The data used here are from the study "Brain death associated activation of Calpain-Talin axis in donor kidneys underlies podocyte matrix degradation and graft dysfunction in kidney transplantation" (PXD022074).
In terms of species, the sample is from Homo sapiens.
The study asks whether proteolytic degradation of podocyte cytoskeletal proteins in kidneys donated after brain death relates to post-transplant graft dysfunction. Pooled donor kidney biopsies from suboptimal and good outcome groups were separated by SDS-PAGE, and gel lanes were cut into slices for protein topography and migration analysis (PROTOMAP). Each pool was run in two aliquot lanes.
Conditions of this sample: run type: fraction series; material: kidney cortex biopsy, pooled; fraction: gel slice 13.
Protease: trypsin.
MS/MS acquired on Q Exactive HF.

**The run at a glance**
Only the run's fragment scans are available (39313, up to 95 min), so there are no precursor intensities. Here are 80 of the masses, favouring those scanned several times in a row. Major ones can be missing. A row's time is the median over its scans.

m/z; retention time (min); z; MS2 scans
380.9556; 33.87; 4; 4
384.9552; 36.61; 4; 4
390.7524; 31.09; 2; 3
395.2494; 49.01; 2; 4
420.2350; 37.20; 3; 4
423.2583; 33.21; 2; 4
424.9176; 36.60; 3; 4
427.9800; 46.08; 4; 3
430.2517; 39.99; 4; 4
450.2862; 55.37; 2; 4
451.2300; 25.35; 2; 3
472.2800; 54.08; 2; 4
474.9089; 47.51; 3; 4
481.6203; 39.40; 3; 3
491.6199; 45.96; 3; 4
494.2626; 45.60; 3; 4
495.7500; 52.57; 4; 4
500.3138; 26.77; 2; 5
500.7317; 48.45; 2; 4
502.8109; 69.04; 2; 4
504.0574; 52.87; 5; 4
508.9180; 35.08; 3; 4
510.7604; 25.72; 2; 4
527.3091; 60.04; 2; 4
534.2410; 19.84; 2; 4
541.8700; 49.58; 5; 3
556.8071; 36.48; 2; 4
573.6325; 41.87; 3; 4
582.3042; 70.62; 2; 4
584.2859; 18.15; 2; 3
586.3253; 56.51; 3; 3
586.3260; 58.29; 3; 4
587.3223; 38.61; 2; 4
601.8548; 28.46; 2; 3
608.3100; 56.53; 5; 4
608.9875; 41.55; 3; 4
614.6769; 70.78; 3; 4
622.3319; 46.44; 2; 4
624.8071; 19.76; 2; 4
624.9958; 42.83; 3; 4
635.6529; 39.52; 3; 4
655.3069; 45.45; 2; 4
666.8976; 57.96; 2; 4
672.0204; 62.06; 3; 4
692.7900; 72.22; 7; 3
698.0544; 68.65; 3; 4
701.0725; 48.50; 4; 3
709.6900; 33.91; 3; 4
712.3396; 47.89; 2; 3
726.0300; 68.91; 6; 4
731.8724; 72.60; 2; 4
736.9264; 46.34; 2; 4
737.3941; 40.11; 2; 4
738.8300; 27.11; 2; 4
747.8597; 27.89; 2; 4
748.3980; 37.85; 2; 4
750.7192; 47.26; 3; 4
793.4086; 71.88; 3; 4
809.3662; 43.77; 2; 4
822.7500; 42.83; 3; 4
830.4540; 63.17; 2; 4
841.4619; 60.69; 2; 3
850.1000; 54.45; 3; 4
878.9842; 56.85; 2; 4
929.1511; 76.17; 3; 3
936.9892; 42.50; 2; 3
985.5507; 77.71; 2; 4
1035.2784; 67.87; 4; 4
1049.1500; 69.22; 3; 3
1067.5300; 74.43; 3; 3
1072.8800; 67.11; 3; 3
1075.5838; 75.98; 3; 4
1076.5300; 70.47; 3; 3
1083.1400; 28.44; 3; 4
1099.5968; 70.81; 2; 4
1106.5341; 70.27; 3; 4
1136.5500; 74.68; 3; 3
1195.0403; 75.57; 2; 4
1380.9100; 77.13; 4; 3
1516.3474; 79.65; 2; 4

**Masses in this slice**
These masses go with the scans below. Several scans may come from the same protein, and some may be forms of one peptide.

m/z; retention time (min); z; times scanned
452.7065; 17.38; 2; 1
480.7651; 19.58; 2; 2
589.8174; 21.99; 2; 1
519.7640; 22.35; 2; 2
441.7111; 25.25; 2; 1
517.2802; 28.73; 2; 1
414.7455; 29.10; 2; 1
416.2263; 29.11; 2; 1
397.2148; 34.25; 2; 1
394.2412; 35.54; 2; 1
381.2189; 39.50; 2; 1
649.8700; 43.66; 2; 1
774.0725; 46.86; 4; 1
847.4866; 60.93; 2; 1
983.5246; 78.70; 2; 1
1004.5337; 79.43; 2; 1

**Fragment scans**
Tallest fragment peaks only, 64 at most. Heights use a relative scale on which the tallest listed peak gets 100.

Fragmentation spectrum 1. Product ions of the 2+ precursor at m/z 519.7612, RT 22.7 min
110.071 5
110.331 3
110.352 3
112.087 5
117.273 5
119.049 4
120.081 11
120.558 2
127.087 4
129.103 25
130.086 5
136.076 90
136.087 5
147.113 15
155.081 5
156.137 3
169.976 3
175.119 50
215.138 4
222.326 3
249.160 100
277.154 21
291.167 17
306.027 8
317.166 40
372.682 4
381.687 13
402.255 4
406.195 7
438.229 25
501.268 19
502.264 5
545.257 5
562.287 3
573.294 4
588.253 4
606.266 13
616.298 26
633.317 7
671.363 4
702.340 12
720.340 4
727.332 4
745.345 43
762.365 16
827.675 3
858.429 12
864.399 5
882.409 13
Interpreted peaks: 112.087 [imm. R-NH3], 136.076 [imm. Y], 175.119 [y(1)], 249.160 [a(2)], 277.154 [b(2)], 317.166 [y(5)++], 372.682 [y(6)-H2O++], 381.687 [y(6)++], 402.255 [y(3)], 406.195 [b(3)], 438.229 [y(7)++], 545.257 [y(4)-NH3], 562.287 [y(4)], 616.298 [y(5)-NH3], 633.317 [y(5)], 745.345 [y(6)-NH3], 762.365 [y(6)], 858.429 [y(7)-NH3], 864.399 [b(7)]
Ranked matches:
#1 YIEAC[Carbamidomethyl]ARR (almost certain)

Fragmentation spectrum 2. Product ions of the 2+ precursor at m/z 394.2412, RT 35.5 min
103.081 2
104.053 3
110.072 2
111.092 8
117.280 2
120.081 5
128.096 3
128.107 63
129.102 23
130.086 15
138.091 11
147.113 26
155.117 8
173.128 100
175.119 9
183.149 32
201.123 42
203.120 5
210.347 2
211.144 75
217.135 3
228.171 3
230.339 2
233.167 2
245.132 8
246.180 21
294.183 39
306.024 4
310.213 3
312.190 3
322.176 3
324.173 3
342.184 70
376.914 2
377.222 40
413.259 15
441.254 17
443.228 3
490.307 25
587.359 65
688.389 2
Interpreted peaks: 104.053 [imm. M], 129.102 [y(1)-H2O], 130.086 [y(1)-NH3], 147.113 [y(1)], 173.128 [a(2)], 183.149 [internal PL-CO], 201.123 [b(2)], 211.144 [internal PL], 217.135 [internal LM-CO], 228.171 [y(2)-H2O], 245.132 [internal LM], 246.180 [y(2)], 294.183 [y(5)++], 312.190 [internal TPL], 342.184 [internal PLM], 377.222 [y(3)], 441.254 [internal PLMV], 490.307 [y(4)], 587.359 [y(5)]
Ranked matches:
#1 VTPLMVK (highly likely)

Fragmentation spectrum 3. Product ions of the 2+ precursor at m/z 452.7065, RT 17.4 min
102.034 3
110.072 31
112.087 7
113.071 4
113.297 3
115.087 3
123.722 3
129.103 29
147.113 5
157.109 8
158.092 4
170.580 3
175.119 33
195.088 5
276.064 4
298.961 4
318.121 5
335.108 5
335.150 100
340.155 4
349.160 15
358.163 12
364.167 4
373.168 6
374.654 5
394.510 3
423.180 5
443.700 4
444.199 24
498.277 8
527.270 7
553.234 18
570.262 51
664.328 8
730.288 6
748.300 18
Interpreted peaks: 112.087 [imm. R-NH3], 157.109 [y(1)-H2O], 158.092 [y(1)-NH3], 175.119 [y(1)], 276.064 [internal DC[Carbamidomethyl]], 318.121 [y(2)-NH3], 335.150 [y(2)], 374.654 [y(6)++], 443.700 [precursor-H2O++], 444.199 [precursor-NH3++], 553.234 [b(5)-NH3], 570.262 [b(5)], 730.288 [b(6)], 748.300 [y(6)]
Ranked matches:
#1 RPSNDC[Carbamidomethyl]R (more likely than not)

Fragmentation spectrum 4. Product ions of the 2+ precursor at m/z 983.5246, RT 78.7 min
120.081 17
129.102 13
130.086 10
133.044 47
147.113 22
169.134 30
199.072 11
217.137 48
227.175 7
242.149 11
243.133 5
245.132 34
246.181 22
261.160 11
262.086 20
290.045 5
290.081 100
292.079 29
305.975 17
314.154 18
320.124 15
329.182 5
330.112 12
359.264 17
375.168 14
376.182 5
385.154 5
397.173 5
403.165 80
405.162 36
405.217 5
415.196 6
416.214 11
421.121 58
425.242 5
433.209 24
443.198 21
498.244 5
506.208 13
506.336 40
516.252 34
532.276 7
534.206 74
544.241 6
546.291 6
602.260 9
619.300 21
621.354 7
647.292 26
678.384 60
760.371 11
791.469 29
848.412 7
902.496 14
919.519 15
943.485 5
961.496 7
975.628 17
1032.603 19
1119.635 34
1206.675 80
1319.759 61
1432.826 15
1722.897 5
Interpreted peaks: 120.081 [imm. F], 129.102 [y(1)-H2O], 130.086 [y(1)-NH3], 133.044 [imm. C(cam)], 147.113 [y(1)], 217.137 [a(2)], 227.175 [internal IL], 242.149 [internal LQ], 243.133 [internal EI], 245.132 [b(2)], 246.181 [y(2)], 261.160 [internal FL], 262.086 [internal C[Carbamidomethyl]E-CO], 290.081 [internal C[Carbamidomethyl]E], 292.079 [internal MC[Carbamidomethyl]], 320.124 [internal GDF], 329.182 [internal SLQ], 359.264 [y(3)], 385.154 [internal C[Carbamidomethyl]EI-H2O], 403.165 [internal C[Carbamidomethyl]EI], 405.162 [b(3)], 416.214 [internal SSLQ], 421.121 [internal MC[Carbamidomethyl]E], 433.209 [internal IGDF], 506.208 [a(4)], 506.336 [y(4)], 516.252 [internal C[Carbamidomethyl]EIL], 534.206 [b(4)], 621.354 [y(5)], 647.292 [b(5)], 678.384 [y(6)], 760.371 [b(6)], 791.469 [y(7)], 902.496 [y(8)-NH3], 919.519 [y(8)], 1032.603 [y(9)], 1119.635 [y(10)], 1206.675 [y(11)], 1319.759 [y(12)], 1432.826 [y(13)]
Ranked matches:
#1 IMC[Carbamidomethyl]EILSSLQIGDFLVK (almost certain)

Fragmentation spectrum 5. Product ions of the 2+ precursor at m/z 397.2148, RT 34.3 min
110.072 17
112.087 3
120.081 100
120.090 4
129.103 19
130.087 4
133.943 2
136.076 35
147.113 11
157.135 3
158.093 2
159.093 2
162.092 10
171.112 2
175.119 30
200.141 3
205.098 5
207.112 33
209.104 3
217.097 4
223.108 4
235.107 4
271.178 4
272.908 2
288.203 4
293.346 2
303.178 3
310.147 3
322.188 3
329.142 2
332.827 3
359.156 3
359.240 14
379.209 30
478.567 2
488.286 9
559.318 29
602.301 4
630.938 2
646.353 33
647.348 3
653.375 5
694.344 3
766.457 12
Interpreted peaks: 112.087 [imm. R-NH3], 120.081 [imm. F], 158.093 [y(1)-NH3], 175.119 [y(1)], 207.112 [a(2)], 217.097 [b(2)-H2O], 235.107 [b(2)], 271.178 [y(2)-NH3], 288.203 [y(2)], 359.156 [internal SAEA], 359.240 [y(3)], 488.286 [y(4)], 559.318 [y(5)], 646.353 [y(6)]
Ranked matches:
#1 FSAEALR (almost certain)

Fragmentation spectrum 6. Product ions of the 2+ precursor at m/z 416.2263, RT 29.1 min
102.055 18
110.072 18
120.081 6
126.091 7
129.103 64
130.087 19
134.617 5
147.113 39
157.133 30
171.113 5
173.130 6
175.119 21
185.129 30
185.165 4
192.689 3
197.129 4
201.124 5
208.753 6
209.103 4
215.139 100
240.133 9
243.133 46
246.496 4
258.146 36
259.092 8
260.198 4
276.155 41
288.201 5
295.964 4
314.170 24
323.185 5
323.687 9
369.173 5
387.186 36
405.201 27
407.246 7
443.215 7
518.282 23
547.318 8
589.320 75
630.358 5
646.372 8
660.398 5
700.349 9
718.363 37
Interpreted peaks: 102.055 [imm. E], 129.103 [y(1)-H2O], 130.087 [y(1)-NH3], 147.113 [y(1)], 157.133 [internal AL-CO], 185.129 [internal AL], 215.139 [a(2)], 243.133 [b(2)], 258.146 [y(2)-H2O], 259.092 [internal EE], 276.155 [y(2)], 314.170 [b(3)], 387.186 [y(3)-H2O], 405.201 [y(3)], 443.215 [internal EALE], 518.282 [y(4)], 589.320 [y(5)], 700.349 [y(6)-H2O], 718.363 [y(6)]
Ranked matches:
#1 LEALEEK (highly likely)

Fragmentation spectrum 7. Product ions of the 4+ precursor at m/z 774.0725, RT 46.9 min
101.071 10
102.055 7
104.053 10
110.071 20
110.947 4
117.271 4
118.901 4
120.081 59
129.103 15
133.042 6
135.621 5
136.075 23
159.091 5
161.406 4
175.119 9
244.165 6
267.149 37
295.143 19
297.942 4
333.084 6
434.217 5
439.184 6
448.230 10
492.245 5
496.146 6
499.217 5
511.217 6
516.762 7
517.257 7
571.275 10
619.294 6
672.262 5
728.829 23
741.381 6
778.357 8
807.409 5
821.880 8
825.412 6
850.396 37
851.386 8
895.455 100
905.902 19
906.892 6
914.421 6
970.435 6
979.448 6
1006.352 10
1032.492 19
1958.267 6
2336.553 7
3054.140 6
Interpreted peaks: 101.071 [imm. Q], 102.055 [imm. E], 104.053 [imm. M], 110.071 [imm. H], 120.081 [imm. F], 133.042 [imm. C(cam)], 136.075 [imm. Y], 175.119 [y(1)], 267.149 [a(2)], 295.143 [b(2)], 333.084 [internal GC[Carbamidomethyl]D], 434.217 [y(3)], 448.230 [y(8)++], 496.146 [internal DYGC[Carbamidomethyl]], 511.217 [b(4)], 516.762 [y(9)++], 571.275 [y(4)], 728.829 [y(12)++], 741.381 [y(6)], 778.357 [y(13)++], 821.880 [y(14)++], 850.396 [y(15)++], 895.455 [y(8)], 905.902 [y(16)-NH3++], 914.421 [y(16)++], 970.435 [y(17)-NH3++], 1006.352 [b(8)]
Ranked matches:
#1 FFTDYGC[Carbamidomethyl]DMEQGSVC[Carbamidomethyl]TYHPGAVHC[Carbamidomethyl]VR (almost certain)

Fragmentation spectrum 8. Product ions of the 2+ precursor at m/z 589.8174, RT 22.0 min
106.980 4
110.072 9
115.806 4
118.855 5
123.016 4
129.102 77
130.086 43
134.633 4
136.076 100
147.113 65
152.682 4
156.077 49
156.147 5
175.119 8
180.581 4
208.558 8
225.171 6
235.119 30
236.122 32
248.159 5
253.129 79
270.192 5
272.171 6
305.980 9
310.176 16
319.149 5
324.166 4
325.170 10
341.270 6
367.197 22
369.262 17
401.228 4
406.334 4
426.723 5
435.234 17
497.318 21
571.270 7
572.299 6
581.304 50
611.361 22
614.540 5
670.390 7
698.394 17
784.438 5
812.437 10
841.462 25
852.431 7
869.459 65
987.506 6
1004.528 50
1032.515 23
Interpreted peaks: 129.102 [y(1)-H2O], 130.086 [y(1)-NH3], 136.076 [imm. Y], 147.113 [y(1)], 270.192 [b(2)], 310.176 [y(2)], 341.270 [a(3)], 367.197 [y(3)], 369.262 [b(3)], 426.723 [b(8)-NH3++], 435.234 [b(8)++], 497.318 [b(4)], 581.304 [precursor-NH3++], 611.361 [b(5)], 698.394 [b(6)], 784.438 [a(7)], 812.437 [b(7)], 841.462 [a(8)], 852.431 [b(8)-NH3], 869.459 [b(8)], 1004.528 [a(9)], 1032.515 [b(9)]
Ranked matches:
#1 RIVQNSNGYK (almost certain)

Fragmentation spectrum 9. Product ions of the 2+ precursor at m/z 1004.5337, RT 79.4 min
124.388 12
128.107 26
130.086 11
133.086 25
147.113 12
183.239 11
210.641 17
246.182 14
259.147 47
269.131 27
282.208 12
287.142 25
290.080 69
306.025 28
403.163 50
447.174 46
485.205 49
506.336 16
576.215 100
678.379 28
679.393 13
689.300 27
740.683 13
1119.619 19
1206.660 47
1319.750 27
Relative to scan 4, the neutral mass is about 42.02 Da heavier. Recurring here: that scan's y(1), y(2), y(4), y(6), y(10), y(11) and y(12). Shifted by that mass: that scan's b(2) to 287.142, b(3) to 447.174, b(4) to 576.215, b(5) to 689.300.
Interpreted peaks: 128.107 [a(1)], 130.086 [y(1)-NH3], 147.113 [y(1)], 246.182 [y(2)], 259.147 [a(2)], 269.131 [b(2)-H2O], 287.142 [b(2)], 290.080 [internal C[Carbamidomethyl]E], 403.163 [internal C[Carbamidomethyl]EI], 447.174 [b(3)], 506.336 [y(4)], 576.215 [b(4)], 678.379 [y(6)], 689.300 [b(5)], 1119.619 [y(10)], 1206.660 [y(11)], 1319.750 [y(12)]
Ranked matches:
#1 [Acetyl]-IMC[Carbamidomethyl]EILSSLQIGDFLVK (highly likely)

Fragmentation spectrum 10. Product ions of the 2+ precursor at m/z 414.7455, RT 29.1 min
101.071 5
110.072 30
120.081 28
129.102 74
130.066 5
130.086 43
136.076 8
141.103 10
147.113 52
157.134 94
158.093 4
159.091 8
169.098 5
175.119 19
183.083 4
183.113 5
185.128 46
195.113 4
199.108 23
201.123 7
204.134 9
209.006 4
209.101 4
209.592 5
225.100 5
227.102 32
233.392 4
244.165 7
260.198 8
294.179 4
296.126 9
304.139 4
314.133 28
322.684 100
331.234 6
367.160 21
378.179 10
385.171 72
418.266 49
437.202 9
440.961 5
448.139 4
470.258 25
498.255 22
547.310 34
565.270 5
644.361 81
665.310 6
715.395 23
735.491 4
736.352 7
Interpreted peaks: 129.102 [y(1)-H2O], 130.086 [y(1)-NH3], 141.103 [internal AP-CO], 147.113 [y(1)], 157.134 [a(2)], 169.098 [internal AP], 185.128 [b(2)], 199.108 [internal PE-CO], 201.123 [y(4)-NH3++], 227.102 [internal PE], 260.198 [y(2)], 296.126 [internal PES-H2O], 314.133 [internal PES], 322.684 [y(6)++], 331.234 [y(3)], 385.171 [internal APES], 418.266 [y(4)], 470.258 [a(5)], 498.255 [b(5)], 547.310 [y(5)], 644.361 [y(6)], 715.395 [y(7)]
Ranked matches:
#1 IAPESAIK (highly likely)
#2 IAPETAVK (less likely)

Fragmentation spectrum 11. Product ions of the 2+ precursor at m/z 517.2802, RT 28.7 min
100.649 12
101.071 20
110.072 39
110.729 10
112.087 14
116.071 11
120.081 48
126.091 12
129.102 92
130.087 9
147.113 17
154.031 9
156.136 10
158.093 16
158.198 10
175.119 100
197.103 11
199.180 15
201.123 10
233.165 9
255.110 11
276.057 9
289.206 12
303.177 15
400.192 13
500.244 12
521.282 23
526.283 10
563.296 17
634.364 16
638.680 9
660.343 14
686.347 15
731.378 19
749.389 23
Interpreted peaks: 101.071 [a(2)], 112.087 [imm. R-NH3], 120.081 [imm. F], 158.093 [y(1)-NH3], 175.119 [y(1)], 303.177 [y(2)], 400.192 [b(4)], 521.282 [y(4)], 634.364 [y(5)], 660.343 [b(6)], 731.378 [b(7)], 749.389 [y(6)]
Ranked matches:
#1 AGRDIFAQR (almost certain)

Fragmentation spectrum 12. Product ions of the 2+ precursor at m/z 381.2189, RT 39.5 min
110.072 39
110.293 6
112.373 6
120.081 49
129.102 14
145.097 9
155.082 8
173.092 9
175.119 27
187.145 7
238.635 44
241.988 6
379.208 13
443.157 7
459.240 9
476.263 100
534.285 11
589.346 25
Interpreted peaks: 120.081 [imm. F], 145.097 [a(2)], 155.082 [b(2)-H2O], 173.092 [b(2)], 175.119 [y(1)], 238.635 [y(4)++], 379.208 [y(3)], 459.240 [y(4)-NH3], 476.263 [y(4)], 589.346 [y(5)]
Ranked matches:
#1 ATLPGFR (almost certain)

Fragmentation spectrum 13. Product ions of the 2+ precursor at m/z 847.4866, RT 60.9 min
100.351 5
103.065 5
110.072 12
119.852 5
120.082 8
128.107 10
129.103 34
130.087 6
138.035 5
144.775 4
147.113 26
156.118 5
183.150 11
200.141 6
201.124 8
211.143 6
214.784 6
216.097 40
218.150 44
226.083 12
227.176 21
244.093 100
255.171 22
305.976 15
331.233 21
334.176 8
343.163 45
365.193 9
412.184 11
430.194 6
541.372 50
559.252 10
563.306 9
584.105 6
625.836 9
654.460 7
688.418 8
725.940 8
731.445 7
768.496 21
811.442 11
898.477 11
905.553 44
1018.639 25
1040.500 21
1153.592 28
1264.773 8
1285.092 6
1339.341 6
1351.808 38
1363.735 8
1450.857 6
Interpreted peaks: 110.072 [imm. H], 120.082 [imm. F], 129.103 [y(1)-H2O], 130.087 [y(1)-NH3], 147.113 [y(1)], 183.150 [internal LP-CO], 201.124 [y(2)-NH3], 211.143 [internal LP], 216.097 [a(2)], 218.150 [y(2)], 226.083 [b(2)-H2O], 227.176 [internal II], 244.093 [b(2)], 331.233 [y(3)], 334.176 [internal VSF], 343.163 [b(3)], 365.193 [internal IHN], 412.184 [b(4)-H2O], 430.194 [b(4)], 541.372 [y(5)], 559.252 [b(5)-H2O], 625.836 [b(11)++], 654.460 [y(6)], 725.940 [y(13)++], 768.496 [y(7)], 905.553 [y(8)], 1018.639 [y(9)], 1040.500 [b(9)], 1153.592 [b(10)], 1264.773 [y(11)], 1351.808 [y(12)], 1363.735 [b(12)], 1450.857 [y(13)]
Ranked matches:
#1 NEVSFVIHNLPIIAK (almost certain)

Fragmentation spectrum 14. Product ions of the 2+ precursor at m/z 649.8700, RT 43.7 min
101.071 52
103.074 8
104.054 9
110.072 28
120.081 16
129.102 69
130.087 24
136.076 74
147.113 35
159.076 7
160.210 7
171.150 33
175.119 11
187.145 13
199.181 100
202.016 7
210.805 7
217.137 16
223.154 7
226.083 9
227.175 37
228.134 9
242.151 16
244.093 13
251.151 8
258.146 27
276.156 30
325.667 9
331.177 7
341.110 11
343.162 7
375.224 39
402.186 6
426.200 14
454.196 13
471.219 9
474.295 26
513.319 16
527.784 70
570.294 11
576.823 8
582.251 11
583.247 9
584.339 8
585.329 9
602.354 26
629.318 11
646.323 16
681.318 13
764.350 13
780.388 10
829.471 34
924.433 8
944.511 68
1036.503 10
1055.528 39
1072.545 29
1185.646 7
Interpreted peaks: 101.071 [imm. Q], 129.102 [y(1)-H2O], 130.087 [y(1)-NH3], 147.113 [y(1)], 199.181 [a(2)], 227.175 [b(2)], 228.134 [internal QV], 242.151 [internal LQ], 244.093 [internal QD], 258.146 [y(2)-H2O], 276.156 [y(2)], 343.162 [internal DGGL], 375.224 [y(3)], 474.295 [y(4)], 527.784 [y(10)-H2O++], 584.339 [y(5)-H2O], 585.329 [y(5)-NH3], 602.354 [y(5)], 829.471 [y(8)], 944.511 [y(9)], 1055.528 [y(10)-NH3], 1185.646 [y(11)]
Ranked matches:
#1 ILQDGGLQVVEK (almost certain)

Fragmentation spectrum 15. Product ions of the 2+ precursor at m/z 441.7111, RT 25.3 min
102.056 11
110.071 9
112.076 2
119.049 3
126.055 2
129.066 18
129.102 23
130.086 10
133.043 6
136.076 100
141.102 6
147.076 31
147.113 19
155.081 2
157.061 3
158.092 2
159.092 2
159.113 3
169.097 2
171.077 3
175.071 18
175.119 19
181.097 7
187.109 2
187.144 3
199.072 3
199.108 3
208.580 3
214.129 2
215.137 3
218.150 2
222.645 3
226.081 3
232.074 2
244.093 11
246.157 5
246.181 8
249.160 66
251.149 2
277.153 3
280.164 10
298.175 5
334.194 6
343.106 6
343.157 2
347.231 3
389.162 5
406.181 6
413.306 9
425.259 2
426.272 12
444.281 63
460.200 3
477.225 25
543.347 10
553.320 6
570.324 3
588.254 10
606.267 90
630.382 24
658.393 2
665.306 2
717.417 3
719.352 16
Relative to scan 1, the neutral mass is about 156.10 Da lighter. Shared peaks include that scan's b(2) and y(1). Moved by the same mass: scan 1's y(3) to 246.157 (y(2) here), y(6) to 606.267 (y(5) here).
Interpreted peaks: 102.056 [imm. E], 133.043 [imm. C(cam)], 136.076 [imm. Y], 158.092 [y(1)-NH3], 175.119 [y(1)], 232.074 [internal AC[Carbamidomethyl]], 246.157 [y(2)], 249.160 [a(2)], 277.153 [b(2)], 389.162 [y(3)-NH3], 460.200 [y(4)-NH3], 588.254 [y(5)-H2O], 606.267 [y(5)], 719.352 [y(6)]
Ranked matches:
#1 YIEAC[Carbamidomethyl]AR (almost certain)

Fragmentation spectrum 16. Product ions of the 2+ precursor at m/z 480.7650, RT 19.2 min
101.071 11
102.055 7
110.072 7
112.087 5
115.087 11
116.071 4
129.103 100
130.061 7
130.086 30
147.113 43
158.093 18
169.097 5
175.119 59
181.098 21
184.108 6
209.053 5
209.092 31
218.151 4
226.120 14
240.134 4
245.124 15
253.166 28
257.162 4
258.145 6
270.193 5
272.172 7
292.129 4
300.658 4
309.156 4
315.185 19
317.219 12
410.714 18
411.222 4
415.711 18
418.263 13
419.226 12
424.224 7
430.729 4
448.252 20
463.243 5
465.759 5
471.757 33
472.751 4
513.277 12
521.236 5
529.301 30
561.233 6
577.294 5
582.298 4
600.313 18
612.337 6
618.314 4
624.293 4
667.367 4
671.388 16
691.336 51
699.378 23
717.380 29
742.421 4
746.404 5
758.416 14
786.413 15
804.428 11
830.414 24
Interpreted peaks: 102.055 [imm. E], 112.087 [imm. R-NH3], 158.093 [y(1)-NH3], 175.119 [y(1)], 245.124 [y(2)-NH3], 253.166 [b(2)-NH3], 270.193 [b(2)], 300.658 [b(5)++], 415.711 [y(7)-NH3++], 424.224 [y(7)++], 448.252 [y(4)], 471.757 [precursor-H2O++], 513.277 [b(4)], 577.294 [y(5)], 582.298 [b(5)-H2O], 600.313 [b(5)], 671.388 [a(6)], 691.336 [y(6)], 699.378 [b(6)], 758.416 [a(7)], 786.413 [b(7)], 830.414 [y(7)-NH3]
Ranked matches:
#1 IRNESVSR (almost certain)

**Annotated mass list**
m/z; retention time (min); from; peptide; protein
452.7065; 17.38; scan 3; RPSNDC[Carbamidomethyl]R (uncertain); SUSD2, if the peptide is right
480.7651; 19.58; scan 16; IRNESVSR; XYLB
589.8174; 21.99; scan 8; RIVQNSNGYK; UGDH
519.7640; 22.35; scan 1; YIEAC[Carbamidomethyl]ARR; UGDH
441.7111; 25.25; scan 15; YIEAC[Carbamidomethyl]AR; UGDH
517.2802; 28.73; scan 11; AGRDIFAQR; GATM
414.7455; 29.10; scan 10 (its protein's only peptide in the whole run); IAPESAIK; SLC25A23 (or a close relative) (rests on one peptide)
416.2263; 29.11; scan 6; LEALEEK; HARS1 (or a close relative)
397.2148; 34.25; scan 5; FSAEALR; ST6GAL1
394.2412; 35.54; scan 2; VTPLMVK; SEPHS2
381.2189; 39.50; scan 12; ATLPGFR; ST6GAL1
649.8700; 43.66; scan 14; ILQDGGLQVVEK; PHGDH
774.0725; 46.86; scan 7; FFTDYGC[Carbamidomethyl]DMEQGSVC[Carbamidomethyl]TYHPGAVHC[Carbamidomethyl]VR; SUSD2
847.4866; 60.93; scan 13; NEVSFVIHNLPIIAK; SEPHS2
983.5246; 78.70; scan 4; IMC[Carbamidomethyl]EILSSLQIGDFLVK; HARS1
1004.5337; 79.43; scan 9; [Acetyl]-IMC[Carbamidomethyl]EILSSLQIGDFLVK; HARS1

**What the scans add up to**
- Scans 1, 8 and 15: 3 peptides of UDP-glucose 6-dehydrogenase (UGDH, O60701). These scans cover residues 108-124 of its 494 residues.
- Scans 2 and 13: 2 peptides of Selenide, water dikinase 2 (SEPHS2, Q99611). These scans cover residues 191-197 and 335-349 of its 448 residues.
- Scans 4, 6 and 9: 2 peptides of Histidine--tRNA ligase, cytoplasmic (HARS1, P12081). These scans cover residues 194-210 and 397-403 of its 509 residues. 1 of the peptides could also come from a close relative.
- Scans 5 and 12: 2 peptides of Beta-galactoside alpha-2,6-sialyltransferase 1 (ST6GAL1, P15907). These scans cover residues 135-141 and 396-402 of its 406 residues.